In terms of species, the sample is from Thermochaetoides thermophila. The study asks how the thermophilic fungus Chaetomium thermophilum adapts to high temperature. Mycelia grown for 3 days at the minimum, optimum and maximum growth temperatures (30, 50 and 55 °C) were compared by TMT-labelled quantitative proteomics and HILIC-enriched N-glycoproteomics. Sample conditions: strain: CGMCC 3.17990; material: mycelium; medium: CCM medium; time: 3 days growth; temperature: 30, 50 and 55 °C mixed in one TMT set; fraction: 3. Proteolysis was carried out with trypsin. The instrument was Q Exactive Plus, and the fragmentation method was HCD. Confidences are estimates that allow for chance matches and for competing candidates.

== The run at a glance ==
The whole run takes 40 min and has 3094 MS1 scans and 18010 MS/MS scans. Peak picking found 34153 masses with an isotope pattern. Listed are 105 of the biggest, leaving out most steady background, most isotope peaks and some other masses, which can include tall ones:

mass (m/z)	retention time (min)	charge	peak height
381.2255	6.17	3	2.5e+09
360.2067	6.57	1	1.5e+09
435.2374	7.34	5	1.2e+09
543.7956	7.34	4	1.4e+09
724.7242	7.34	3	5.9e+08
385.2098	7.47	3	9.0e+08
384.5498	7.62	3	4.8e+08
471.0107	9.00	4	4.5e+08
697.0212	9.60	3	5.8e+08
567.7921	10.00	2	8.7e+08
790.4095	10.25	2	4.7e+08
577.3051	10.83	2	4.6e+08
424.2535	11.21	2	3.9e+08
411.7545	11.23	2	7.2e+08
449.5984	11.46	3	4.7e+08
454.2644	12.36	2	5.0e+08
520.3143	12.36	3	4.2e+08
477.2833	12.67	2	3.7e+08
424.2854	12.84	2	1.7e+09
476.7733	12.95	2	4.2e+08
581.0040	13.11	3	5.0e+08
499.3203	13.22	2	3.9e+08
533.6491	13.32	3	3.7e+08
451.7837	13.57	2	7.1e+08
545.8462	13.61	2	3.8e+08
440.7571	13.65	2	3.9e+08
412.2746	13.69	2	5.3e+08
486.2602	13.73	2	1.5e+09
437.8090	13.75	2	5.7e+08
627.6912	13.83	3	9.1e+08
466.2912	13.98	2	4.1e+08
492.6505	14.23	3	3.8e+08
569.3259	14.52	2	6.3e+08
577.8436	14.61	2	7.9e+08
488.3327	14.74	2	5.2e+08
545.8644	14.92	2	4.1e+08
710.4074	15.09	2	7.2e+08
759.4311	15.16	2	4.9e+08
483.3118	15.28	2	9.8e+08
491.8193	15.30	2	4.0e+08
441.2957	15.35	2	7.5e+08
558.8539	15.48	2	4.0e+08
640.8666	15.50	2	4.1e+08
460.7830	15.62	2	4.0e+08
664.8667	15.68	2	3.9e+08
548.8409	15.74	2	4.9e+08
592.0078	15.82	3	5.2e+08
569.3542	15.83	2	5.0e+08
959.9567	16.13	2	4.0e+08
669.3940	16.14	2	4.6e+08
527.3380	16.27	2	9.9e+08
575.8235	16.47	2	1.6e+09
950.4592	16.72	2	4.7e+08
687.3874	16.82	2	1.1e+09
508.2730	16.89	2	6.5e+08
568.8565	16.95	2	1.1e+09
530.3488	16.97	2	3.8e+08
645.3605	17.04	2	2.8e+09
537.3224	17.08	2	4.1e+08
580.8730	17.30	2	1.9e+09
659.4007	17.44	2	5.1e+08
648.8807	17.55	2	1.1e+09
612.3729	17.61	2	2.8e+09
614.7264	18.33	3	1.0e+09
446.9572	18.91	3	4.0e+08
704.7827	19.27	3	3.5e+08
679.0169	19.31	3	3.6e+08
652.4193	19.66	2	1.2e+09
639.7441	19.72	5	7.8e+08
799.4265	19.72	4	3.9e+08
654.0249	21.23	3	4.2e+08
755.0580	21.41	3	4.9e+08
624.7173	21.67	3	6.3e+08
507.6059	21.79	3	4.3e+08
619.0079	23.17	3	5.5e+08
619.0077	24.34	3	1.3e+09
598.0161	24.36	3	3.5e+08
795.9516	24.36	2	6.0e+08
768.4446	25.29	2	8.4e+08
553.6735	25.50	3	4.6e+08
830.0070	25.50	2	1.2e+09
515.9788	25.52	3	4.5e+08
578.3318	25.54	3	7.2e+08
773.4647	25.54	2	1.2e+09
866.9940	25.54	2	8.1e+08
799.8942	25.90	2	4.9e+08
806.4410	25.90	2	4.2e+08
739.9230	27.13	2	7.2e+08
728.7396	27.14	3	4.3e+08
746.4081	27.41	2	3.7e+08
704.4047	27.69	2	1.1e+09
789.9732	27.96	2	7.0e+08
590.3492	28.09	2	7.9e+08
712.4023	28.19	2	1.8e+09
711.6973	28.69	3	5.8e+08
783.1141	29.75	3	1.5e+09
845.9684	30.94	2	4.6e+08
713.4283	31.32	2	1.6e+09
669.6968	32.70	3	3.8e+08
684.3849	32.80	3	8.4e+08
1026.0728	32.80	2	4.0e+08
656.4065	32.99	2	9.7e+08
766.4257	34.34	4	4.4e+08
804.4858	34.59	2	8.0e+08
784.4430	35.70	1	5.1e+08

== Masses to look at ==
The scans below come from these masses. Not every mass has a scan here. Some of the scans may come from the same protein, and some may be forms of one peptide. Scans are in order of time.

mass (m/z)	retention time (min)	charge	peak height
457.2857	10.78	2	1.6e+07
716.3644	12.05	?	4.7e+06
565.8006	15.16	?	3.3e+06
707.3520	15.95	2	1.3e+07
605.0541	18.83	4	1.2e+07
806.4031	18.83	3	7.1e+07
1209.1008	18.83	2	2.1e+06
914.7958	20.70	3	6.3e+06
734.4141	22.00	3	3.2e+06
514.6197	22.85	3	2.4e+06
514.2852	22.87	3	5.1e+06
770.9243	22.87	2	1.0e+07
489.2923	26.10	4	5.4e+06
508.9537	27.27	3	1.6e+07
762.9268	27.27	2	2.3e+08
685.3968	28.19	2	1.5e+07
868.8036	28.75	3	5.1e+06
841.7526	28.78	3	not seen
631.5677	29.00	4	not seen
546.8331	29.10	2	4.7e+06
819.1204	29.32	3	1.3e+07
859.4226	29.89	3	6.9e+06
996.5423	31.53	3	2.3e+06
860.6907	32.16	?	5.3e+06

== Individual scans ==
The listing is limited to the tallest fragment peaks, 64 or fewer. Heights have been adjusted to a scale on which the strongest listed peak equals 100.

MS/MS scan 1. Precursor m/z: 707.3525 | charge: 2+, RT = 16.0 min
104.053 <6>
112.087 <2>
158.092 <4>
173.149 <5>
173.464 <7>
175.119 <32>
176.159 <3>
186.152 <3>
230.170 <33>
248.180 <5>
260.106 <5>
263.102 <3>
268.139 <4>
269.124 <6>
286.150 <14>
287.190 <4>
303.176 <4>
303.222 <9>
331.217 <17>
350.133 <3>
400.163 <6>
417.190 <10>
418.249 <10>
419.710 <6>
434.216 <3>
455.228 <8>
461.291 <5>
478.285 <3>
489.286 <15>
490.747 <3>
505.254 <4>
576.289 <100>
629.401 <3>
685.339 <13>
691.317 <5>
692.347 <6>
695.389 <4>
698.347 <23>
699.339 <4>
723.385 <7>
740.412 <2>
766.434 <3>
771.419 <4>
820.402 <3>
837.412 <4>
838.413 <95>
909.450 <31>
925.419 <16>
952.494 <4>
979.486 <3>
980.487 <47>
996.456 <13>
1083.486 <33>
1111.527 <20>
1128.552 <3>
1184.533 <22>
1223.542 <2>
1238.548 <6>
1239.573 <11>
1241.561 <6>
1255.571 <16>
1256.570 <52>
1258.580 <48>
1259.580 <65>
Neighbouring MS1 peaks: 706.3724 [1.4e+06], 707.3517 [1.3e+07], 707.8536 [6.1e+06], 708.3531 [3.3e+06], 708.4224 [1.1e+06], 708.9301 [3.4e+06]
Sequence: [TMT6plex]-TSASFDAAMQR - 0.99
Ion assignments: [(104.05, "imm M"), (112.09, "imm R-NH3"), (158.09, "y1-NH3"), (175.12, "y1"), (230.17, "cleaved tag"), (260.11, "MQ internal"), (263.10, "FD internal"), (286.15, "y2-NH3"), (303.18, "y2"), (303.22, "a1"), (331.22, "b1"), (350.13, "SFD internal"), (417.19, "y3-NH3"), (418.25, "b2"), (434.22, "y3"), (461.29, "a3"), (489.29, "b3"), (505.25, "y4"), (576.29, "y5"), (691.32, "y6"), (695.39, "a5"), (698.35, "precursor-H2O²⁺"), (723.39, "b5"), (820.40, "b6-H2O"), (838.41, "b6"), (909.45, "b7"), (925.42, "y8"), (952.49, "a8"), (980.49, "b8"), (996.46, "y9"), (1083.49, "y10"), (1111.53, "b9")]

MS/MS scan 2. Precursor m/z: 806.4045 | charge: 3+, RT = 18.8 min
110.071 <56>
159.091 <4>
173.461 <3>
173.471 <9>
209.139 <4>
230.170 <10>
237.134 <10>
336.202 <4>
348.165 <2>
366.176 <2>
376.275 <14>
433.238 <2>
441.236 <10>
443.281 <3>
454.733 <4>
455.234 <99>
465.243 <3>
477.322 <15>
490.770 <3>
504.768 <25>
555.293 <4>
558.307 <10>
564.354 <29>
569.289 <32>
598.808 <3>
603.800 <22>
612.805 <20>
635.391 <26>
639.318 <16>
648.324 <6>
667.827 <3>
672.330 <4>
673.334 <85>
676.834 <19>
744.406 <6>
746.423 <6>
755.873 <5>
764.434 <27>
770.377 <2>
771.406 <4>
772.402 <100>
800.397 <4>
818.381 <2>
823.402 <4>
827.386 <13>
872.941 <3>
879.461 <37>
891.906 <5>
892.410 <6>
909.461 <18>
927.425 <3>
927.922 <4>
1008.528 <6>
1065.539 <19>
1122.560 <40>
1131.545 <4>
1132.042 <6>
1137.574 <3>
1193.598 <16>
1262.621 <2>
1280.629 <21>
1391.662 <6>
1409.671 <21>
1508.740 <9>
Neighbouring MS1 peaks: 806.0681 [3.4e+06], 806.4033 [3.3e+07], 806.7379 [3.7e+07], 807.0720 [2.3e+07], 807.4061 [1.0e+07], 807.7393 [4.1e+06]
Sequence: [TMT6plex]-GGVDDVHVESAGWDEASTK[TMT6plex] - 0.99
Ion assignments: [(110.07, "imm H"), (159.09, "imm W"), (209.14, "VH-CO internal"), (230.17, "cleaved tag"), (237.13, "VH internal"), (336.20, "VHV internal"), (348.17, "HVE-H2O internal"), (366.18, "HVE internal"), (376.28, "y1"), (443.28, "b3"), (455.23, "b7²⁺"), (465.24, "VHVE internal"), (477.32, "y2"), (504.77, "b8²⁺"), (558.31, "b4"), (564.35, "y3"), (569.29, "b9²⁺"), (603.80, "b10-H2O²⁺"), (612.81, "b10²⁺"), (635.39, "y4"), (639.32, "b11-H2O²⁺"), (648.32, "b11²⁺"), (667.83, "b12-H2O²⁺"), (673.33, "b5"), (676.83, "b12²⁺"), (744.41, "a6"), (746.42, "y5-H2O"), (764.43, "y5"), (772.40, "b6"), (800.40, "precursor-H2O³⁺"), (818.38, "b14-H2O²⁺"), (823.40, "y13²⁺"), (827.39, "b14²⁺"), (872.94, "y14²⁺"), (879.46, "y6"), (891.91, "b15²⁺"), (892.41, "b15²⁺ iso1"), (909.46, "b7"), (927.43, "b16²⁺"), (927.92, "b16²⁺ iso1"), (1008.53, "b8"), (1065.54, "y7"), (1122.56, "y8"), (1137.57, "b9"), (1193.60, "y9"), (1262.62, "y10-H2O"), (1280.63, "y10"), (1391.66, "y11-H2O"), (1409.67, "y11"), (1508.74, "y12")]

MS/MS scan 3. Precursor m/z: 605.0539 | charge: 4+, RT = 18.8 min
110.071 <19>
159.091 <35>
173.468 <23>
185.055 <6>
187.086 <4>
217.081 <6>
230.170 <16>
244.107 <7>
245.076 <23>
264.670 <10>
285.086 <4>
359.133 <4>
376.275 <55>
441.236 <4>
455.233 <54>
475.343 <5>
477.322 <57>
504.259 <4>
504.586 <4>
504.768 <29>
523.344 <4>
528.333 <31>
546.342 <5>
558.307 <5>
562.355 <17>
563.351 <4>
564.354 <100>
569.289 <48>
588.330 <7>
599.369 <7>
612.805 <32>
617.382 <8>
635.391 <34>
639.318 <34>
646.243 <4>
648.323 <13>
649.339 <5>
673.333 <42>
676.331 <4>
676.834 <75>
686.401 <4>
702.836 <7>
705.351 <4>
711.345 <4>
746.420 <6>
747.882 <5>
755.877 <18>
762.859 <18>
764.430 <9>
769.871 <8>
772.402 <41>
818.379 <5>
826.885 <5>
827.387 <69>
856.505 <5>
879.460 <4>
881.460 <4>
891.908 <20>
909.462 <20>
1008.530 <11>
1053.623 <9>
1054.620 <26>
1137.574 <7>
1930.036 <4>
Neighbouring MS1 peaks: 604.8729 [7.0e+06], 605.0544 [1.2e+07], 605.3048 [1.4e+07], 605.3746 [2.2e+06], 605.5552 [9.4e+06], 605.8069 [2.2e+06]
Same neutral mass as scan 2, in a different charge state and at about the same time. Shared peaks include that scan's b14²⁺, b15²⁺, y1, y2, y3, y4, y5 and y6.
Sequence: [TMT6plex]-GGVDDVHVESAGWDEASTK[TMT6plex] - 0.99
Ion assignments: [(110.07, "imm H"), (159.09, "imm W"), (217.08, "ES internal"), (230.17, "cleaved tag"), (244.11, "GW internal"), (245.08, "DE internal"), (359.13, "GWD internal"), (376.28, "y1"), (455.23, "b7²⁺"), (477.32, "y2"), (504.77, "b8²⁺"), (546.34, "y3-H2O"), (558.31, "b4"), (564.35, "y3"), (569.29, "b9²⁺"), (612.81, "b10²⁺"), (617.38, "y4-H2O"), (635.39, "y4"), (639.32, "b11-H2O²⁺"), (648.32, "b11²⁺"), (673.33, "b5"), (676.83, "b12²⁺"), (746.42, "y5-H2O"), (764.43, "y5"), (769.87, "b13²⁺"), (772.40, "b6"), (818.38, "b14-H2O²⁺"), (827.39, "b14²⁺"), (879.46, "y6"), (881.46, "a7"), (891.91, "b15²⁺"), (909.46, "b7"), (1008.53, "b8"), (1137.57, "b9")]

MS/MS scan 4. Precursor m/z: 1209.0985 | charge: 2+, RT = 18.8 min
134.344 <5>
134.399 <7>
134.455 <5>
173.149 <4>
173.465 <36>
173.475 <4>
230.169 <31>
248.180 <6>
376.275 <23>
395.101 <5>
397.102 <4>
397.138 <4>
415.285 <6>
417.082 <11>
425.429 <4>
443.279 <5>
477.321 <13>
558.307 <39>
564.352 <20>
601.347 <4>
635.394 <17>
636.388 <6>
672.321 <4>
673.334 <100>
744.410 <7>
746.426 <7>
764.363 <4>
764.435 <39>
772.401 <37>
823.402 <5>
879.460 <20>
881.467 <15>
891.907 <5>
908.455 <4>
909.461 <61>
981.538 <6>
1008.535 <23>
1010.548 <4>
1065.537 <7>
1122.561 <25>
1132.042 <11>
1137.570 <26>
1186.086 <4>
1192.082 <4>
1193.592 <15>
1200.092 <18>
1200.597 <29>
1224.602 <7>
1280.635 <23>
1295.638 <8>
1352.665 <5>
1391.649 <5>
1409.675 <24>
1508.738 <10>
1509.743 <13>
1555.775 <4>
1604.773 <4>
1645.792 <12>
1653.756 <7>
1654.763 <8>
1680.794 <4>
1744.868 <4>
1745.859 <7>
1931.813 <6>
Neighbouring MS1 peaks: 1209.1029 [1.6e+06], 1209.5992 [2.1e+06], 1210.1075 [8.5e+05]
The same neutral mass as scan 3, in a different charge state and at about the same time. Recurring here: that scan's b9, b15²⁺, y1, y2, y3, y4, y5 and y6.
Sequence: [TMT6plex]-GGVDDVHVESAGWDEASTK[TMT6plex] - 0.99
Ion assignments: [(230.17, "cleaved tag"), (376.28, "y1"), (415.29, "a3"), (443.28, "b3"), (477.32, "y2"), (558.31, "b4"), (564.35, "y3"), (635.39, "y4"), (673.33, "b5"), (744.41, "a6"), (746.43, "y5-H2O"), (764.44, "y5"), (772.40, "b6"), (823.40, "y13²⁺"), (879.46, "y6"), (881.47, "a7"), (891.91, "b15²⁺"), (909.46, "b7"), (1008.54, "b8"), (1065.54, "y7"), (1122.56, "y8"), (1137.57, "b9"), (1193.59, "y9"), (1200.09, "precursor-H2O²⁺"), (1200.60, "precursor-NH3²⁺"), (1224.60, "b10"), (1280.64, "y10"), (1295.64, "b11"), (1352.67, "b12"), (1391.65, "y11-H2O"), (1409.68, "y11"), (1508.74, "y12"), (1509.74, "y12 iso1"), (1645.79, "y13"), (1653.76, "b14"), (1654.76, "b14 iso1"), (1744.87, "y14"), (1745.86, "y14 iso1")]

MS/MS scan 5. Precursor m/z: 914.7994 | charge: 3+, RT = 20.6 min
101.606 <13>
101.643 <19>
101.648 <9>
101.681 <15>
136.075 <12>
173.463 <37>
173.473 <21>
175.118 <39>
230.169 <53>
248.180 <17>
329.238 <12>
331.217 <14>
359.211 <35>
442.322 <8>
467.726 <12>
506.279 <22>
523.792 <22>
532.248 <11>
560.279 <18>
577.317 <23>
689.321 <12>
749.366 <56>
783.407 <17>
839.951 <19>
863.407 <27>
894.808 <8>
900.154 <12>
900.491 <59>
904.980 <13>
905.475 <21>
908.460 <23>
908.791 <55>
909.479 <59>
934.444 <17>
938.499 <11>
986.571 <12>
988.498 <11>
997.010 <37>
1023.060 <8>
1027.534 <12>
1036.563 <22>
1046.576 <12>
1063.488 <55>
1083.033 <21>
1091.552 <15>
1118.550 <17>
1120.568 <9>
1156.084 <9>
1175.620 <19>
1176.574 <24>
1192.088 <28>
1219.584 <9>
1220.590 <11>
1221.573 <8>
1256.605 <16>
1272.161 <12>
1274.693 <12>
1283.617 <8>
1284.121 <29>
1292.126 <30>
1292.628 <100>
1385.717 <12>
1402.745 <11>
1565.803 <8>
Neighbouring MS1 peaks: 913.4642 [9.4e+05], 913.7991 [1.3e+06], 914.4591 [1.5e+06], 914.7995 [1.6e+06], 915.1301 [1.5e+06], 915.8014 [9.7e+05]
Sequence: [TMT6plex]-EFAGDNAELYQVEK[TMT6plex]EQQER with an M+1 precursor - 0.99
Ion assignments: [(136.08, "imm Y"), (175.12, "y1"), (230.17, "cleaved tag"), (331.22, "a1"), (359.21, "b1"), (506.28, "b2"), (523.79, "y6²⁺"), (560.28, "y4"), (577.32, "b3"), (689.32, "y5"), (749.37, "b5"), (783.41, "y10²⁺"), (839.95, "y11²⁺"), (863.41, "b6"), (908.46, "precursor-H2O³⁺"), (908.79, "precursor-NH3³⁺"), (934.44, "b7"), (988.50, "y14-NH3²⁺"), (997.01, "y14²⁺"), (1046.58, "y6"), (1063.49, "b8"), (1083.03, "y16²⁺"), (1091.55, "b15²⁺"), (1118.55, "y17²⁺"), (1175.62, "y7"), (1176.57, "b9"), (1192.09, "y18²⁺"), (1274.69, "y8"), (1385.72, "y9-NH3"), (1402.75, "y9"), (1565.80, "y10")]

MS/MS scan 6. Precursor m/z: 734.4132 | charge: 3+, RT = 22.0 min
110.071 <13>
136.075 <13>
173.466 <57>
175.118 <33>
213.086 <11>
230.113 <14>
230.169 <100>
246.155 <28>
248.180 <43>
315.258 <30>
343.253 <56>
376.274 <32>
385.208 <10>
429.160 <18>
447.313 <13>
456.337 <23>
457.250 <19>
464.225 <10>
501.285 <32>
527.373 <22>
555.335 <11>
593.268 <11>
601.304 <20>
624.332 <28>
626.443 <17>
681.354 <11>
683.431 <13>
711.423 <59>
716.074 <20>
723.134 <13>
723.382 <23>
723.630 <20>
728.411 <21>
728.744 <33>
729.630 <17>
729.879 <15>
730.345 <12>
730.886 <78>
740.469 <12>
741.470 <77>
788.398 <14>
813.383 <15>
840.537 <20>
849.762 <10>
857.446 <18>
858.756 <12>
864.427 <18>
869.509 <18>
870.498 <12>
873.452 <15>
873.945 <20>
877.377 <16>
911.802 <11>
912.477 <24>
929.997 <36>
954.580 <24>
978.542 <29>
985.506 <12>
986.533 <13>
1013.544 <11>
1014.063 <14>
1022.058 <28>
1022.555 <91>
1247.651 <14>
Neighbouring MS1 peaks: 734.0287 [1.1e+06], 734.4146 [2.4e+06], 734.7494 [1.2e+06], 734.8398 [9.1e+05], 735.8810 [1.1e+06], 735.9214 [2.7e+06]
Sequence: [TMT6plex]-IIAVDVNPAK[TMT6plex]EEW[Dioxidation]AR - 0.90
Ion assignments: [(175.12, "y1"), (230.17, "cleaved tag"), (246.16, "y2"), (315.26, "a1"), (343.25, "b1"), (385.21, "AVDV internal"), (456.34, "b2"), (464.23, "y3"), (527.37, "b3"), (593.27, "y4"), (624.33, "y8²⁺"), (626.44, "b4"), (681.35, "y9²⁺"), (728.41, "precursor-H2O³⁺"), (728.74, "precursor-NH3³⁺"), (730.89, "y10²⁺"), (740.47, "b10²⁺"), (741.47, "b5"), (788.40, "y11²⁺"), (840.54, "b6"), (869.51, "b12²⁺"), (873.45, "y13²⁺"), (930.00, "y14²⁺"), (954.58, "b7"), (978.54, "b13²⁺"), (1014.06, "b14²⁺"), (1247.65, "y8")]

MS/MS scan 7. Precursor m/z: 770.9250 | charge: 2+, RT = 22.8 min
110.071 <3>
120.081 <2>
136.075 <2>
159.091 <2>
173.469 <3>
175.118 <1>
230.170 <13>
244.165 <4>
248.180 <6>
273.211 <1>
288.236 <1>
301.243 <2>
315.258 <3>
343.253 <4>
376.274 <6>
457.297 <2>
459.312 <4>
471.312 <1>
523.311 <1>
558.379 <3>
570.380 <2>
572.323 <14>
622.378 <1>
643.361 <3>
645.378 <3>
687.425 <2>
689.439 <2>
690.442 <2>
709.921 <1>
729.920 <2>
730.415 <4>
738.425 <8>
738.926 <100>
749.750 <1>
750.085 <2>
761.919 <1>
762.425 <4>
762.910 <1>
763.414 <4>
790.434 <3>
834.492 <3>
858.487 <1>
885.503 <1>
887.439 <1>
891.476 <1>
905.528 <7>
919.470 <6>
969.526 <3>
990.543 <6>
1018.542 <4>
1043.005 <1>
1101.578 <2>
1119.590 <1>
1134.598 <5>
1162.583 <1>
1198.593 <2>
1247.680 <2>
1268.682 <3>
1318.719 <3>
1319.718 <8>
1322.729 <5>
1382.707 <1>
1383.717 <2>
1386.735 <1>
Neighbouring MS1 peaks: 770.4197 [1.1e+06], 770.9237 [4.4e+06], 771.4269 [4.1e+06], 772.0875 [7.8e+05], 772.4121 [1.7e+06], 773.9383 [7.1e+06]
Sequence: [TMT6plex]-INDAFEVM[Oxidation]K[TMT6plex] - 0.99
Ion assignments: [(120.08, "imm F"), (230.17, "cleaved tag"), (315.26, "a1"), (343.25, "b1"), (376.27, "y1"), (457.30, "b2"), (459.31, "y2-CH4SO"), (523.31, "y2"), (558.38, "y3-CH4SO"), (572.32, "b3"), (622.38, "y3"), (643.36, "b4"), (687.43, "y4-CH4SO"), (738.93, "precursor-CH4SO²⁺"), (761.92, "precursor-H2O²⁺"), (790.43, "b5"), (834.49, "y5-CH4SO"), (891.48, "a6"), (905.53, "y6-CH4SO"), (919.47, "b6"), (969.53, "y6"), (990.54, "a7"), (1018.54, "b7"), (1101.58, "b8-CH4SO"), (1134.60, "y8-CH4SO"), (1198.59, "y8")]

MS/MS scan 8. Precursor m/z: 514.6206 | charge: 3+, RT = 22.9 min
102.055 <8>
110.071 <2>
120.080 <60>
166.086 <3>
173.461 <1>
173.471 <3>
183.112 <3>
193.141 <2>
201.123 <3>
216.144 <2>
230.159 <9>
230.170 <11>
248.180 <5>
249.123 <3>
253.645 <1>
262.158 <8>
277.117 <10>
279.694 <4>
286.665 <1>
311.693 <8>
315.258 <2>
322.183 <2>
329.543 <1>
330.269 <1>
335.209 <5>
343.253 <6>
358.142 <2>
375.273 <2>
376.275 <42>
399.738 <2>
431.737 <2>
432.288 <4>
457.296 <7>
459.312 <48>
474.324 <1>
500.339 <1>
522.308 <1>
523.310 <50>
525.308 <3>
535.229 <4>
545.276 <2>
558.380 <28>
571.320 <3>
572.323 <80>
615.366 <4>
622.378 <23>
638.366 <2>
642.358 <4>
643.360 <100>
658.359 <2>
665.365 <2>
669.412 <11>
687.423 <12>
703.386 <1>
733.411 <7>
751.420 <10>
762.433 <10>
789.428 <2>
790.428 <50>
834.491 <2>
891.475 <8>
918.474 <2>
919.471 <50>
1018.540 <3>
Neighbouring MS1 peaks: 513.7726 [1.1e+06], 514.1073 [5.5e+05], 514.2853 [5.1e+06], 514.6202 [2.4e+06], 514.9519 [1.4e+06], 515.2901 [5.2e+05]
Sequence: [TMT6plex]-INDAFEVM[Oxidation]K[TMT6plex] with an M+1 precursor - 0.99
Ion assignments: [(102.06, "imm E"), (120.08, "imm F"), (230.16, "y2-CH4SO²⁺"), (230.17, "cleaved tag"), (249.12, "FE-CO internal"), (253.65, "y2-NH3²⁺"), (262.16, "y2²⁺"), (277.12, "FE internal"), (279.69, "y3-CH4SO²⁺"), (311.69, "y3²⁺"), (315.26, "a1"), (343.25, "b1"), (376.28, "y1"), (457.30, "b2"), (459.31, "y2-CH4SO"), (523.31, "y2"), (558.38, "y3-CH4SO"), (572.32, "b3"), (615.37, "a4"), (622.38, "y3"), (643.36, "b4"), (687.42, "y4-CH4SO"), (733.41, "y4-H2O"), (751.42, "y4"), (762.43, "a5"), (790.43, "b5"), (834.49, "y5-CH4SO"), (891.48, "a6"), (919.47, "b6"), (1018.54, "b7")]

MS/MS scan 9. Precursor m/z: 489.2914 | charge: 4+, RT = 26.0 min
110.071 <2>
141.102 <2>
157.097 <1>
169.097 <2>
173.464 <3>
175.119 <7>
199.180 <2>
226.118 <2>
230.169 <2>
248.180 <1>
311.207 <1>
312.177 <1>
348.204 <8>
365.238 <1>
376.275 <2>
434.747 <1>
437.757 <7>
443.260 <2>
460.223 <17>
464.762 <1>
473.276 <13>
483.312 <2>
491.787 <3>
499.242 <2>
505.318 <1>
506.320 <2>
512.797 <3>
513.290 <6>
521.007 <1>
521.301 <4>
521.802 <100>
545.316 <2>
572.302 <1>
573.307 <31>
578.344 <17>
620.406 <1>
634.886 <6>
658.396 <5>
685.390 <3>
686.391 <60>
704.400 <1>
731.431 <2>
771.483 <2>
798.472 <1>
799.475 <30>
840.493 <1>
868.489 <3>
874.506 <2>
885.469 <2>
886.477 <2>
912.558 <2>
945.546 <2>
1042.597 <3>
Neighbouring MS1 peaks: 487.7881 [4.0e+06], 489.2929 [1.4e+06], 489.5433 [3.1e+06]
Sequence: unassigned

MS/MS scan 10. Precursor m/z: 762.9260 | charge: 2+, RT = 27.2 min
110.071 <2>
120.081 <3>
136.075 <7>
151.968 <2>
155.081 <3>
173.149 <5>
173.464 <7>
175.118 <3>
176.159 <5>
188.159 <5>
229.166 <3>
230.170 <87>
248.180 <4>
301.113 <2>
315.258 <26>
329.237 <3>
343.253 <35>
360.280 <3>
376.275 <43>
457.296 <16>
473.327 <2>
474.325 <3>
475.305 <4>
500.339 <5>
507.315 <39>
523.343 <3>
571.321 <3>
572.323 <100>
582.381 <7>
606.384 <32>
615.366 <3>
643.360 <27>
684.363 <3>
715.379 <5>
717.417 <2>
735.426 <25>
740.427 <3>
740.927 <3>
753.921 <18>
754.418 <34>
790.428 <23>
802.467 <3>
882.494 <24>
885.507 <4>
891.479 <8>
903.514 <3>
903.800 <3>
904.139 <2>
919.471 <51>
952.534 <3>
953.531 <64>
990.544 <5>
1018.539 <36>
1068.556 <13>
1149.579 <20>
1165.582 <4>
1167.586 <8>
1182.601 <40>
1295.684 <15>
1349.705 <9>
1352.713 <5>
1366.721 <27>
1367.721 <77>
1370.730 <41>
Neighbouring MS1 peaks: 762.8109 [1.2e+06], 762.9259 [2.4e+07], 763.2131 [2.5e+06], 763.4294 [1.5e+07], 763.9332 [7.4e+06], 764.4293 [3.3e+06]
Relative to scan 7, this peptide measures about 16.00 Da lighter. The peaks in common include that scan's b1, b2, b3, b4, b5, b6, b7 and y1. Moved by the same mass: that scan's y2 to 507.32, y3 to 606.38, y6 to 953.53, y8 to 1182.60.
Sequence: [TMT6plex]-INDAFEVMK[TMT6plex] - 0.99
Ion assignments: [(120.08, "imm F"), (230.17, "cleaved tag"), (301.11, "NDA internal"), (315.26, "a1"), (343.25, "b1"), (376.28, "y1"), (457.30, "b2"), (507.32, "y2"), (572.32, "b3"), (606.38, "y3"), (615.37, "a4"), (643.36, "b4"), (717.42, "y4-H2O"), (735.43, "y4"), (753.92, "precursor-H2O²⁺"), (754.42, "precursor-NH3²⁺"), (790.43, "b5"), (882.49, "y5"), (891.48, "a6"), (919.47, "b6"), (953.53, "y6"), (990.54, "a7"), (1018.54, "b7"), (1068.56, "y7"), (1149.58, "b8"), (1165.58, "y8-NH3"), (1182.60, "y8")]

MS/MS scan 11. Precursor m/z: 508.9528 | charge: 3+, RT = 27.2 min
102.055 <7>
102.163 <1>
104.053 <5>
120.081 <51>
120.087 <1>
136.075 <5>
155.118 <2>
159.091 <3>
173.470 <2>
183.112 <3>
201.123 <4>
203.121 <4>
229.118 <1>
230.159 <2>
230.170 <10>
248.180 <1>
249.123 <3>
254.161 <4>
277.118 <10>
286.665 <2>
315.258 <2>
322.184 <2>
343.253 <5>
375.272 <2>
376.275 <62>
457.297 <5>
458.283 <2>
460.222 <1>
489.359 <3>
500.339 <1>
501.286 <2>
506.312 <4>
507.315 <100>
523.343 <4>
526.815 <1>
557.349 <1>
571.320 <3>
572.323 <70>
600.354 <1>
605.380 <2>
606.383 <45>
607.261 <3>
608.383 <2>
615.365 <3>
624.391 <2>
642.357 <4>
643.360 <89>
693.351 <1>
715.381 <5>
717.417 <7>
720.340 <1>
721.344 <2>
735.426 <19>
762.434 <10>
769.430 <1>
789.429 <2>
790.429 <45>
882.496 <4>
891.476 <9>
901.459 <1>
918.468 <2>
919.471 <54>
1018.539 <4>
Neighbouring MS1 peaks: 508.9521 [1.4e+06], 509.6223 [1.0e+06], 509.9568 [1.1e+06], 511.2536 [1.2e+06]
Same neutral mass as scan 10, in a different charge state and at about the same time. Recurring here: that scan's b5, b6, b7, y1, y2, y3, y4 and y5.
Sequence: [TMT6plex]-INDAFEVMK[TMT6plex] - 0.99
Ion assignments: [(102.06, "imm E"), (104.05, "imm M"), (120.08, "imm F"), (201.12, "EV-CO internal"), (229.12, "EV internal"), (230.17, "cleaved tag"), (249.12, "FE-CO internal"), (254.16, "y2²⁺"), (277.12, "FE internal"), (315.26, "a1"), (343.25, "b1"), (376.28, "y1"), (457.30, "b2"), (507.32, "y2"), (572.32, "b3"), (606.38, "y3"), (615.37, "a4"), (643.36, "b4"), (717.42, "y4-H2O"), (735.43, "y4"), (762.43, "a5"), (790.43, "b5"), (882.50, "y5"), (891.48, "a6"), (901.46, "b6-H2O"), (919.47, "b6"), (1018.54, "b7")]

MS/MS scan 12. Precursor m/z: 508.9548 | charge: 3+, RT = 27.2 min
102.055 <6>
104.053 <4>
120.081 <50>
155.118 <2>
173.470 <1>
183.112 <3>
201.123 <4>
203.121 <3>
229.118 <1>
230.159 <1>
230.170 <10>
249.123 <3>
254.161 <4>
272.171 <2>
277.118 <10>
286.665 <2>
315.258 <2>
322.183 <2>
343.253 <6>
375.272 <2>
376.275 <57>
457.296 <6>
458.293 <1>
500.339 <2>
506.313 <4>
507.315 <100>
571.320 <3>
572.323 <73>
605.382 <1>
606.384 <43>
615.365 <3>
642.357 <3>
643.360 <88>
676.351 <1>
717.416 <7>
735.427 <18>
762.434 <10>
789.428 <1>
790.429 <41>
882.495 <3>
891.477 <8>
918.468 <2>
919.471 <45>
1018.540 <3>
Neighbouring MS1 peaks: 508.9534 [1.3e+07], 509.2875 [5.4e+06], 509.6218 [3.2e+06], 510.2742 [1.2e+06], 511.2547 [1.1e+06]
The same neutral mass as scan 10, in a different charge state and at about the same time. Shared peaks include that scan's b5, b6, b7, y1, y2, y3, y4 and y5.
Sequence: [TMT6plex]-INDAFEVMK[TMT6plex] - 0.99
Ion assignments: [(102.06, "imm E"), (104.05, "imm M"), (120.08, "imm F"), (201.12, "EV-CO internal"), (229.12, "EV internal"), (230.17, "cleaved tag"), (249.12, "FE-CO internal"), (254.16, "y2²⁺"), (277.12, "FE internal"), (315.26, "a1"), (343.25, "b1"), (376.28, "y1"), (457.30, "b2"), (507.32, "y2"), (572.32, "b3"), (606.38, "y3"), (615.37, "a4"), (643.36, "b4"), (717.42, "y4-H2O"), (735.43, "y4"), (762.43, "a5"), (790.43, "b5"), (882.50, "y5"), (891.48, "a6"), (919.47, "b6"), (1018.54, "b7")]

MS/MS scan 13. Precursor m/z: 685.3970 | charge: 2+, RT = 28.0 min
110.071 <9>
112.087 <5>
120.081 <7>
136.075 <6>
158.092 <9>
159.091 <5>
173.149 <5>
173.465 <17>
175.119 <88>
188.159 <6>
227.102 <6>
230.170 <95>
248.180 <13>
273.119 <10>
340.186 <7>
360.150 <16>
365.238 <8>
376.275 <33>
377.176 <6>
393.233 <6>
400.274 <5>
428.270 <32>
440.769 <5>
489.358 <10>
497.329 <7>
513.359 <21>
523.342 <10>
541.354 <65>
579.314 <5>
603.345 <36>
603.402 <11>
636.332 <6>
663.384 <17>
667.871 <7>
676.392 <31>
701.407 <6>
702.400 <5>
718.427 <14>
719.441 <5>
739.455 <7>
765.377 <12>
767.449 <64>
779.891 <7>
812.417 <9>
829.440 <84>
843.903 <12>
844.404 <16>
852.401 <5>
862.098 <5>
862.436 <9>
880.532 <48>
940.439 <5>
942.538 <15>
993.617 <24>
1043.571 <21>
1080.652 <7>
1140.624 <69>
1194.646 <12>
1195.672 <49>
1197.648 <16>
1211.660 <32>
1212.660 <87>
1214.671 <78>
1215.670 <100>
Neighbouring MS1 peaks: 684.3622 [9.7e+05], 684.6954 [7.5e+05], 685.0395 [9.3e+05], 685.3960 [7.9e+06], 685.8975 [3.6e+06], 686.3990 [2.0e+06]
Sequence: [TMT6plex]-PTLPELLSDR - 0.99
Ion assignments: [(112.09, "imm R-NH3"), (158.09, "y1-NH3"), (175.12, "y1"), (227.10, "PE internal"), (230.17, "cleaved tag"), (273.12, "y2-NH3"), (340.19, "LPE internal"), (360.15, "y3-NH3"), (377.18, "y3"), (400.27, "a2"), (428.27, "b2"), (513.36, "a3"), (523.34, "b3-H2O"), (541.35, "b3"), (603.35, "y5"), (676.39, "precursor-H2O²⁺"), (739.46, "a5"), (767.45, "b5"), (812.42, "y7-NH3"), (829.44, "y7"), (880.53, "b6"), (993.62, "b7"), (1043.57, "y9"), (1080.65, "b8"), (1195.67, "b9")]

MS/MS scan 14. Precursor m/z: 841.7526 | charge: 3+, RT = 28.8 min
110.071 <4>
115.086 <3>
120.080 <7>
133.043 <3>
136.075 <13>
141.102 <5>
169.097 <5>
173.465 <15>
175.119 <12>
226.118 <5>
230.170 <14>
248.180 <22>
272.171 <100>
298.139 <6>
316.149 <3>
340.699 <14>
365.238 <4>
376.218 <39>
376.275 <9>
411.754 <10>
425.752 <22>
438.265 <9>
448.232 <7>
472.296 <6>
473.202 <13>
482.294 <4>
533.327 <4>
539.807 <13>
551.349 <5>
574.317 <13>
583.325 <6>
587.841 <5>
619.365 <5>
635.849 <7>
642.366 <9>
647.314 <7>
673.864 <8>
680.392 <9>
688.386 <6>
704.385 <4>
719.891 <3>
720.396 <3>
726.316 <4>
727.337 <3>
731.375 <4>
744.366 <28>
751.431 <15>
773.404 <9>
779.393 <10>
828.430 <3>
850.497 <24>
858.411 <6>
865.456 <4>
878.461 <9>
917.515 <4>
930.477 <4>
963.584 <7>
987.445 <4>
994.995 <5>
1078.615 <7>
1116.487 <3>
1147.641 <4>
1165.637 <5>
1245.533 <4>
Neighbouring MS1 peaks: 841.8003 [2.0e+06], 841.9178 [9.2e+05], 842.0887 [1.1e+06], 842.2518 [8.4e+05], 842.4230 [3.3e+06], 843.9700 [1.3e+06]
Sequence: [TMT6plex]-AHIEAVIDSLEEENPPYDPR - 0.99
Ion assignments: [(110.07, "imm H"), (136.08, "imm Y"), (175.12, "y1"), (230.17, "cleaved tag"), (272.17, "y2"), (298.14, "IDS-H2O internal"), (316.15, "IDS internal"), (340.70, "b4²⁺"), (376.22, "b5²⁺"), (425.75, "b6²⁺"), (438.27, "b2"), (473.20, "PPYD internal"), (482.29, "b7²⁺"), (539.81, "b8²⁺"), (551.35, "b3"), (574.32, "b9-H2O²⁺"), (583.33, "b9²⁺"), (647.31, "y5"), (680.39, "b4"), (704.39, "b11²⁺"), (727.34, "y6-NH3"), (744.37, "y6"), (751.43, "b5"), (850.50, "b6"), (858.41, "y7"), (963.58, "b7"), (987.45, "y8"), (1078.62, "b8"), (1116.49, "y9"), (1165.64, "b9"), (1245.53, "y10")]

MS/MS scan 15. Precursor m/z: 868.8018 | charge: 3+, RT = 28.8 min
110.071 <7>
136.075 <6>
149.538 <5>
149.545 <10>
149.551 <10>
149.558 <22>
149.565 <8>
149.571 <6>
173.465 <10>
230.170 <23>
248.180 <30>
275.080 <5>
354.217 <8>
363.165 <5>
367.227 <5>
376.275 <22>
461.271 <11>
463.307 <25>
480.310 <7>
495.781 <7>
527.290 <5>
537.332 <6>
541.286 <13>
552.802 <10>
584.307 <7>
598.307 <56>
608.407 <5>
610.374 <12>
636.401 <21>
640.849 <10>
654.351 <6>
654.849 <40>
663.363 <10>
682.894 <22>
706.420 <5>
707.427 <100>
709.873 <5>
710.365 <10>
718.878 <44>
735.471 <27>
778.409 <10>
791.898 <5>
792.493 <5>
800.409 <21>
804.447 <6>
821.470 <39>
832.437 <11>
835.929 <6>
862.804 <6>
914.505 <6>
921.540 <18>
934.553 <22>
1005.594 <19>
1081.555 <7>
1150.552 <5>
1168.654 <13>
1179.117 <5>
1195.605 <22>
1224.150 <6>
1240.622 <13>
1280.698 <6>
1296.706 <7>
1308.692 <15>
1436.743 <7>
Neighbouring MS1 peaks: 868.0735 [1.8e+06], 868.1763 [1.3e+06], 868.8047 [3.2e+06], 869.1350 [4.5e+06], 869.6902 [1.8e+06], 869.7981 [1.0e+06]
Sequence: [TMT6plex]-HLGVVGEC[Carbamidomethyl]NIQYALNPFSK[TMT6plex] - 0.99
Ion assignments: [(110.07, "imm H"), (136.08, "imm Y"), (230.17, "cleaved tag"), (275.08, "C[Carbamidomethyl]N internal"), (354.22, "y4²⁺"), (363.17, "QYA internal"), (367.23, "b1"), (376.28, "y1"), (461.27, "b7²⁺"), (463.31, "y2"), (480.31, "b2"), (537.33, "b3"), (541.29, "b8²⁺"), (598.31, "b9²⁺"), (608.41, "a4"), (610.37, "y3"), (636.40, "b4"), (654.85, "b10²⁺"), (707.43, "y4"), (709.87, "b11-H2O²⁺"), (710.37, "b11-NH3²⁺"), (718.88, "b11²⁺"), (735.47, "b5"), (791.90, "b12-NH3²⁺"), (792.49, "b6"), (800.41, "b12²⁺"), (804.45, "y5-NH3"), (821.47, "y5"), (835.93, "b13²⁺"), (862.80, "precursor-H2O³⁺"), (921.54, "b7"), (934.55, "y6"), (1005.59, "y7"), (1081.56, "b8"), (1168.65, "y8"), (1195.61, "b9"), (1280.70, "a10"), (1296.71, "y9"), (1308.69, "b10"), (1436.74, "b11")]

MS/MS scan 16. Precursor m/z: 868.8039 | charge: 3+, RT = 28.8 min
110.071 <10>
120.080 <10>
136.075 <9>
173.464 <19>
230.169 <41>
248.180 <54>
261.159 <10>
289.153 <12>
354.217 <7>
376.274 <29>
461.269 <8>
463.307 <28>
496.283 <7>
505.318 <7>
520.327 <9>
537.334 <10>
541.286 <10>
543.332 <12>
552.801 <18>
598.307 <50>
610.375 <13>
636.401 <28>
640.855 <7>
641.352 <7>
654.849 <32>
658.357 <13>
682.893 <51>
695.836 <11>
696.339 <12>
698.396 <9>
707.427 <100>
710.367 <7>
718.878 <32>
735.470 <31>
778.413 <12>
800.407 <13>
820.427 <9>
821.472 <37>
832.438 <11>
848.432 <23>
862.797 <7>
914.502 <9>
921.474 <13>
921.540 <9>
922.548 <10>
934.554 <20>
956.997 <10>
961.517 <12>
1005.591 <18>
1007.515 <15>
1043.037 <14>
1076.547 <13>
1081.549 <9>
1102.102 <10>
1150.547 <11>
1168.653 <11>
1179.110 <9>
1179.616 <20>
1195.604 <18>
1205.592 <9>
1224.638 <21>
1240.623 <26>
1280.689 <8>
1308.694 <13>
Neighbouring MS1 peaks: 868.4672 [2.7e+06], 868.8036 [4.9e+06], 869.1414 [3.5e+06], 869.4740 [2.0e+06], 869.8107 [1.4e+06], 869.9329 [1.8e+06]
Same precursor as scan 15 and at about the same time. Shared peaks include that scan's y2, y3, y4, y4²⁺, y5, y6, y7 and y8.
Sequence: [TMT6plex]-HLGVVGEC[Carbamidomethyl]NIQYALNPFSK[TMT6plex] - 0.99
Ion assignments: [(110.07, "imm H"), (120.08, "imm F"), (136.08, "imm Y"), (230.17, "cleaved tag"), (354.22, "y4²⁺"), (376.27, "y1"), (461.27, "b7²⁺"), (463.31, "y2"), (537.33, "b3"), (541.29, "b8²⁺"), (598.31, "b9²⁺"), (610.38, "y3"), (636.40, "b4"), (654.85, "b10²⁺"), (707.43, "y4"), (710.37, "b11-NH3²⁺"), (718.88, "b11²⁺"), (735.47, "b5"), (800.41, "b12²⁺"), (821.47, "y5"), (862.80, "precursor-H2O³⁺"), (921.54, "b7"), (922.55, "b7 iso1"), (934.55, "y6"), (1005.59, "y7"), (1168.65, "y8"), (1195.60, "b9"), (1280.69, "a10"), (1308.69, "b10")]

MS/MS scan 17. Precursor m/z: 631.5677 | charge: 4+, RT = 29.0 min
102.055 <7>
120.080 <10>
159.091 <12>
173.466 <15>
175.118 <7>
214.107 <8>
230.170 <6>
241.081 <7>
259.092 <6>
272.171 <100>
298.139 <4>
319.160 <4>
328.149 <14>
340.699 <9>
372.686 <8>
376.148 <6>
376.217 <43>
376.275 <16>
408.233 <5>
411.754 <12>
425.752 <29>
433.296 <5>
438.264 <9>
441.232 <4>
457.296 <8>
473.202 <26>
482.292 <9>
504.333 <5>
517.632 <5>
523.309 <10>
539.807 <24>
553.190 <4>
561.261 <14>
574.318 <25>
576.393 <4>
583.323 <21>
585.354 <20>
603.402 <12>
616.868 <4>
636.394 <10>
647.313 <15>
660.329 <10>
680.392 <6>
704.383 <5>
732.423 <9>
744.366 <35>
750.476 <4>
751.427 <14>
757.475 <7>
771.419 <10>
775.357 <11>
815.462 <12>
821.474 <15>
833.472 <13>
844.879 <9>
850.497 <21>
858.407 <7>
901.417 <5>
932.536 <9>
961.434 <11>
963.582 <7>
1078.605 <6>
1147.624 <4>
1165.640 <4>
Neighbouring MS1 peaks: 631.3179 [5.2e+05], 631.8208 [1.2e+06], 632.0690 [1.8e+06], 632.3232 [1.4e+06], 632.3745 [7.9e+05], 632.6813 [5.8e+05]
The same neutral mass as scan 14, in a different charge state and at about the same time. The peaks in common include that scan's b9, b9²⁺, b11²⁺, y1, y2, y5, y6 and y7.
Sequence: [TMT6plex]-AHIEAVIDSLEEENPPYDPR - 0.99
Ion assignments: [(102.06, "imm E"), (175.12, "y1"), (230.17, "cleaved tag"), (241.08, "EE-H2O internal"), (259.09, "EE internal"), (272.17, "y2"), (340.70, "b4²⁺"), (372.69, "y6²⁺"), (376.15, "PYD internal"), (376.22, "b5²⁺"), (425.75, "b6²⁺"), (438.26, "b2"), (473.20, "PPYD internal"), (482.29, "b7²⁺"), (539.81, "b8²⁺"), (574.32, "b9-H2O²⁺"), (583.32, "b9²⁺"), (647.31, "y5"), (680.39, "b4"), (704.38, "b11²⁺"), (744.37, "y6"), (751.43, "b5"), (850.50, "b6"), (858.41, "y7"), (963.58, "b7"), (1078.61, "b8"), (1147.62, "b9-H2O"), (1165.64, "b9")]

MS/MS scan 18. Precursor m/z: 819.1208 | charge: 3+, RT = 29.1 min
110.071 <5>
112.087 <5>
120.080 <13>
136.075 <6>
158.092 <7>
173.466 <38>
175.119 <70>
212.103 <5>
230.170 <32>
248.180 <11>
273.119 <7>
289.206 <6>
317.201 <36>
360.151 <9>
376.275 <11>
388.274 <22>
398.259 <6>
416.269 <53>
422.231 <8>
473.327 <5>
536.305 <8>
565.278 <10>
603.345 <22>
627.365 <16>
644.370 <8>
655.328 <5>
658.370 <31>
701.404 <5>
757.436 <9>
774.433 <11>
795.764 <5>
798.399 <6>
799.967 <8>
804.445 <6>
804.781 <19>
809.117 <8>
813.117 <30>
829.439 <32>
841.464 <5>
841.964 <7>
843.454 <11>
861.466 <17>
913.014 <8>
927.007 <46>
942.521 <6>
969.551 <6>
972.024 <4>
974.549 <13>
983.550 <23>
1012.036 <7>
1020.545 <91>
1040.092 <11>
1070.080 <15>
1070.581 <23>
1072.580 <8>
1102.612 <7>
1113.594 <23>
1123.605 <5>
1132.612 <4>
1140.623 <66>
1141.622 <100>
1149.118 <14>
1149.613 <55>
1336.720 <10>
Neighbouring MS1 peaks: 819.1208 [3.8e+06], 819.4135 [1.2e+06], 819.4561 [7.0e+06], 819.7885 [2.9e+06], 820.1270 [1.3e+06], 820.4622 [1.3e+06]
Relative to scan 13, this peptide measures about 1085.56 Da heavier. The peaks in common include scan 13's y1, y5 and y7.
Sequence: [TMT6plex]-SVPNFSLQGRPTLPELLSDR - 0.99
Ion assignments: [(112.09, "imm R-NH3"), (120.08, "imm F"), (158.09, "y1-NH3"), (175.12, "y1"), (212.10, "PN internal"), (230.17, "cleaved tag"), (273.12, "y2-NH3"), (289.21, "a1"), (317.20, "b1"), (360.15, "y3-NH3"), (388.27, "a2"), (398.26, "b2-H2O"), (416.27, "b2"), (603.35, "y5"), (627.37, "b4"), (655.33, "PELLSD internal"), (658.37, "b10²⁺"), (774.43, "b5"), (813.12, "precursor-H2O³⁺"), (829.44, "y7"), (841.46, "y15²⁺"), (841.96, "y15²⁺ iso1"), (843.45, "b6-H2O"), (861.47, "b6"), (927.01, "b15²⁺"), (942.52, "y8"), (972.02, "y17²⁺"), (974.55, "b7"), (983.55, "b16²⁺"), (1012.04, "y18-NH3²⁺"), (1020.55, "y18²⁺"), (1040.09, "b17²⁺"), (1070.08, "y19²⁺"), (1070.58, "y19²⁺ iso1"), (1102.61, "b8"), (1123.61, "y10-NH3"), (1132.61, "b19-NH3²⁺"), (1140.62, "y10"), (1141.62, "b9-H2O"), (1336.72, "y12-NH3")]

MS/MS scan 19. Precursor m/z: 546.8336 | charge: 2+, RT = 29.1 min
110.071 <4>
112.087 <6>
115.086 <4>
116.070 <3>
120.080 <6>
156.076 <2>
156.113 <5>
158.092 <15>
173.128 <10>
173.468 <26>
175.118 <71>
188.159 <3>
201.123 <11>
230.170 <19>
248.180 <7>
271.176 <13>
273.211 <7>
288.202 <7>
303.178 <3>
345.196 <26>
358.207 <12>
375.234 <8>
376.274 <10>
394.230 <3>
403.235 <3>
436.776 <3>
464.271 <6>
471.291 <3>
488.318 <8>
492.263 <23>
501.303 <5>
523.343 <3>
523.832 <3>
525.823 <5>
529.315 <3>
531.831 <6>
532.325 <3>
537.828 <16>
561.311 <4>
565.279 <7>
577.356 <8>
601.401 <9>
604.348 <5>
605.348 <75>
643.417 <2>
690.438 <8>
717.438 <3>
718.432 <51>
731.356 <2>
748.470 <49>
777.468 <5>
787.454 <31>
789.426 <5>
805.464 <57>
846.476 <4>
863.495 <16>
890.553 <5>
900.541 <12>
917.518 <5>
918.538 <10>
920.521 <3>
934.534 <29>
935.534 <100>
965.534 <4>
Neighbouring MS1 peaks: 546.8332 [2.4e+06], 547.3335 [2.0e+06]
Sequence: [TMT6plex]-DFLISLR - 0.99
Ion assignments: [(112.09, "imm R-NH3"), (120.08, "imm F"), (158.09, "y1-NH3"), (173.13, "IS-CO internal"), (175.12, "y1"), (201.12, "IS internal"), (230.17, "cleaved tag"), (271.18, "y2-NH3"), (288.20, "y2"), (345.20, "b1"), (358.21, "y3-NH3"), (375.23, "y3"), (464.27, "a2"), (471.29, "y4-NH3"), (488.32, "y4"), (492.26, "b2"), (537.83, "precursor-H2O²⁺"), (577.36, "a3"), (601.40, "y5"), (605.35, "b3"), (690.44, "a4"), (718.43, "b4"), (748.47, "y6"), (777.47, "a5"), (787.45, "b5-H2O"), (805.46, "b5"), (900.54, "b6-H2O")]

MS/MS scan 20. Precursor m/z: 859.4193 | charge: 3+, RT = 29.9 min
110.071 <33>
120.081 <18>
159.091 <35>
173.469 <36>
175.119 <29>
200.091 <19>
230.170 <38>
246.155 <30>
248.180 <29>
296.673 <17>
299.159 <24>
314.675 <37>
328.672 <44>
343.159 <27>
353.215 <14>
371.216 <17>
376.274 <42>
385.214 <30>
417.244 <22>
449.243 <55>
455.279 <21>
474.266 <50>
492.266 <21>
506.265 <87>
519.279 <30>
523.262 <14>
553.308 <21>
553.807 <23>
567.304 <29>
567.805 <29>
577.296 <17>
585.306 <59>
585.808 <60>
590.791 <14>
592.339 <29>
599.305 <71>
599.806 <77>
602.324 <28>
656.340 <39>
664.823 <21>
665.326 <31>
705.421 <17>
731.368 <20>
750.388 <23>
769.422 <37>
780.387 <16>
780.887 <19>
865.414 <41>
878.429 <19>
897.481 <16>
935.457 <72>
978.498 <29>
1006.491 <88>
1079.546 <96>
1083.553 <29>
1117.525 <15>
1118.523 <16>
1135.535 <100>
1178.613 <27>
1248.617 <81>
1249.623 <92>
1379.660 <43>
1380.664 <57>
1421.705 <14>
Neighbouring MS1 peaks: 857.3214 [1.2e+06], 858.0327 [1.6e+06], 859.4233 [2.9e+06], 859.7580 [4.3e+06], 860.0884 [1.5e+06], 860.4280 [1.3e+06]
Sequence: [TMT6plex]-AAM[Oxidation]HLQNWMIEAGFEQVEAR - 0.99
Ion assignments: [(110.07, "imm H"), (120.08, "imm F"), (159.09, "imm W"), (175.12, "y1"), (230.17, "cleaved tag"), (246.16, "y2"), (328.67, "b4²⁺"), (385.21, "b5²⁺"), (449.24, "b6²⁺"), (455.28, "b3-CH4SO"), (474.27, "y4"), (506.27, "b7²⁺"), (519.28, "b3"), (590.79, "b8-NH3²⁺"), (592.34, "b4-CH4SO"), (599.31, "b8²⁺"), (599.81, "b8²⁺ iso1"), (602.32, "y5"), (656.34, "b4"), (664.82, "b9²⁺"), (665.33, "b9²⁺ iso1"), (705.42, "b5-CH4SO"), (731.37, "y6"), (769.42, "b5"), (878.43, "y7"), (897.48, "b6"), (935.46, "y8"), (1006.49, "y9"), (1117.53, "y10-H2O"), (1118.52, "y10-H2O iso1"), (1135.54, "y10"), (1248.62, "y11"), (1249.62, "y11 iso1"), (1379.66, "y12"), (1380.66, "y12 iso1")]

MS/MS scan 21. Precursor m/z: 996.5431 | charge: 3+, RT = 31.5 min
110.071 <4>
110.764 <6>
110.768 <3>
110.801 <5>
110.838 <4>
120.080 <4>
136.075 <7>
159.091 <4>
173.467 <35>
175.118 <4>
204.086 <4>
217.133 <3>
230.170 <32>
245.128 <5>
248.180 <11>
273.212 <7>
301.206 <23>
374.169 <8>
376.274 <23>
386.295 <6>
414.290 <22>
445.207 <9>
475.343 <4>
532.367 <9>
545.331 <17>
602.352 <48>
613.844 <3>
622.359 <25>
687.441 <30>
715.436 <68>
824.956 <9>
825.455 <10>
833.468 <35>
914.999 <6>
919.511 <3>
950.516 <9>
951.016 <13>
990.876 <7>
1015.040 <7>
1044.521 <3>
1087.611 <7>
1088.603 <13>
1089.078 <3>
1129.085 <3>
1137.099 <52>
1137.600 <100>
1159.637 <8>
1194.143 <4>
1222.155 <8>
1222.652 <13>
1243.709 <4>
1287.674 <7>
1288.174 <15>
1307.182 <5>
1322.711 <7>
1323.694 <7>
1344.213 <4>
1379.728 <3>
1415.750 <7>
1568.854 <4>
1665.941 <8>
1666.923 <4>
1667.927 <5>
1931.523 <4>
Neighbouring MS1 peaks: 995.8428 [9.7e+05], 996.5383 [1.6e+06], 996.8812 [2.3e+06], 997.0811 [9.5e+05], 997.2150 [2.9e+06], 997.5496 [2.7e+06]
Sequence: [TMT6plex]-AIMGIPFEAYPPIDRPANC[Carbamidomethyl]IGVK[TMT6plex] - 0.99
Ion assignments: [(120.08, "imm F"), (136.08, "imm Y"), (217.13, "PF-CO internal"), (230.17, "cleaved tag"), (245.13, "PF internal"), (273.21, "a1"), (301.21, "b1"), (374.17, "PFE internal"), (376.27, "y1"), (386.30, "a2"), (414.29, "b2"), (445.21, "PFEA internal"), (475.34, "y2"), (532.37, "y3"), (545.33, "b3"), (602.35, "b4"), (613.84, "y9-NH3²⁺"), (622.36, "y9²⁺"), (687.44, "a5"), (715.44, "b5"), (824.96, "y13-NH3²⁺"), (825.46, "y13-NH3²⁺ iso1"), (833.47, "y13²⁺"), (915.00, "y14²⁺"), (950.52, "y15²⁺"), (951.02, "b15²⁺"), (990.88, "precursor-NH3³⁺"), (1015.04, "y16²⁺"), (1087.61, "y8"), (1088.60, "b8"), (1137.10, "y18²⁺"), (1137.60, "y18²⁺ iso1"), (1159.64, "b9"), (1222.16, "y20²⁺"), (1222.65, "y20²⁺ iso1"), (1243.71, "y9"), (1287.67, "y21²⁺"), (1288.17, "y21²⁺ iso1"), (1322.71, "b10"), (1344.21, "y22²⁺"), (1665.94, "y13")]

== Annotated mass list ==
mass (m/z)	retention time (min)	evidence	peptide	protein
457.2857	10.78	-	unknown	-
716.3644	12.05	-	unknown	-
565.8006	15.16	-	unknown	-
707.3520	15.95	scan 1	[TMT6plex]-TSASFDAAMQR	Pyrimidine-specific carbamoyl phosphate synthase-aspartate carbamoyl transferase (G0S583)
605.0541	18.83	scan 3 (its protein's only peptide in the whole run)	[TMT6plex]-GGVDDVHVESAGWDEASTK[TMT6plex]	Putative nicotinamide mononucleotide transmembrane transporter protein (G0SD11) (rests on one peptide)
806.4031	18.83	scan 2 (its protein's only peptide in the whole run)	[TMT6plex]-GGVDDVHVESAGWDEASTK[TMT6plex]	Putative nicotinamide mononucleotide transmembrane transporter protein (G0SD11) (rests on one peptide)
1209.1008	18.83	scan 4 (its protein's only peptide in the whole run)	[TMT6plex]-GGVDDVHVESAGWDEASTK[TMT6plex]	Putative nicotinamide mononucleotide transmembrane transporter protein (G0SD11) (rests on one peptide)
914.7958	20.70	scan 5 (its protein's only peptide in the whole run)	[TMT6plex]-EFAGDNAELYQVEK[TMT6plex]EQQER with an M+1 precursor	Exportin-1 C-terminal domain-containing protein (G0RZB7) (rests on one peptide)
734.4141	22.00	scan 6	[TMT6plex]-IIAVDVNPAK[TMT6plex]EEW[Dioxidation]AR	S-(hydroxymethyl)glutathione dehydrogenase (G0SDQ6)
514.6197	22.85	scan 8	[TMT6plex]-INDAFEVM[Oxidation]K[TMT6plex] with an M+1 precursor	S-(hydroxymethyl)glutathione dehydrogenase (G0SDQ6)
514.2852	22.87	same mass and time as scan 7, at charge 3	[TMT6plex]-INDAFEVM[Oxidation]K[TMT6plex]	S-(hydroxymethyl)glutathione dehydrogenase (G0SDQ6)
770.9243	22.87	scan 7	[TMT6plex]-INDAFEVM[Oxidation]K[TMT6plex]	S-(hydroxymethyl)glutathione dehydrogenase (G0SDQ6)
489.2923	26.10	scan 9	unknown	-
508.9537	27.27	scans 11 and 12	[TMT6plex]-INDAFEVMK[TMT6plex]	S-(hydroxymethyl)glutathione dehydrogenase (G0SDQ6)
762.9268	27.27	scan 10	[TMT6plex]-INDAFEVMK[TMT6plex]	S-(hydroxymethyl)glutathione dehydrogenase (G0SDQ6)
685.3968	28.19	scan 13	[TMT6plex]-PTLPELLSDR	L-type lectin-like domain-containing protein (G0S5M0)
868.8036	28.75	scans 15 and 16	[TMT6plex]-HLGVVGEC[Carbamidomethyl]NIQYALNPFSK[TMT6plex]	Pyrimidine-specific carbamoyl phosphate synthase-aspartate carbamoyl transferase (G0S583)
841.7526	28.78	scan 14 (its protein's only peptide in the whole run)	[TMT6plex]-AHIEAVIDSLEEENPPYDPR	Small conjugating protein ligase-like protein (G0S0C2) (rests on one peptide)
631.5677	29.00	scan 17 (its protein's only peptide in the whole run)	[TMT6plex]-AHIEAVIDSLEEENPPYDPR	Small conjugating protein ligase-like protein (G0S0C2) (rests on one peptide)
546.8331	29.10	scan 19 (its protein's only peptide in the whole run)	[TMT6plex]-DFLISLR	Exportin-1 C-terminal domain-containing protein (G0RZB7) (rests on one peptide)
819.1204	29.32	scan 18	[TMT6plex]-SVPNFSLQGRPTLPELLSDR	L-type lectin-like domain-containing protein (G0S5M0)
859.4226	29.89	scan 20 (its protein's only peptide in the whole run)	[TMT6plex]-AAM[Oxidation]HLQNWMIEAGFEQVEAR	S-adenosyl-L-methionine-dependent methyltransferase (G0S859) (rests on one peptide)
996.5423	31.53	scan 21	[TMT6plex]-AIMGIPFEAYPPIDRPANC[Carbamidomethyl]IGVK[TMT6plex]	Pyrimidine-specific carbamoyl phosphate synthase-aspartate carbamoyl transferase (G0S583)
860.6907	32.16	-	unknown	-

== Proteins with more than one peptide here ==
- Scans 1, 15, 16 and 21: 3 peptides of Pyrimidine-specific carbamoyl phosphate synthase-aspartate carbamoyl transferase (CTHT_0032600, G0S583, Chaetomium thermophilum). These scans cover residues 718-736, 1305-1327 and 2005-2015 of its 2253 residues.
- Scans 5 and 19: 2 peptides of Exportin-1 C-terminal domain-containing protein (CTHT_0002400, G0RZB7, Chaetomium thermophilum). These scans cover residues 991-1016 of its 1043 residues.
- Scans 6, 7, 8, 10, 11 and 12: 2 peptides of S-(hydroxymethyl)glutathione dehydrogenase (CTHT_0052630, G0SDQ6, Chaetomium thermophilum). These scans cover residues 224-238 and 362-370 of its 384 residues.
- Scans 13 and 18: 2 peptides of L-type lectin-like domain-containing protein (CTHT_0024750, G0S5M0, Chaetomium thermophilum). These scans cover residues 41-60 of its 453 residues.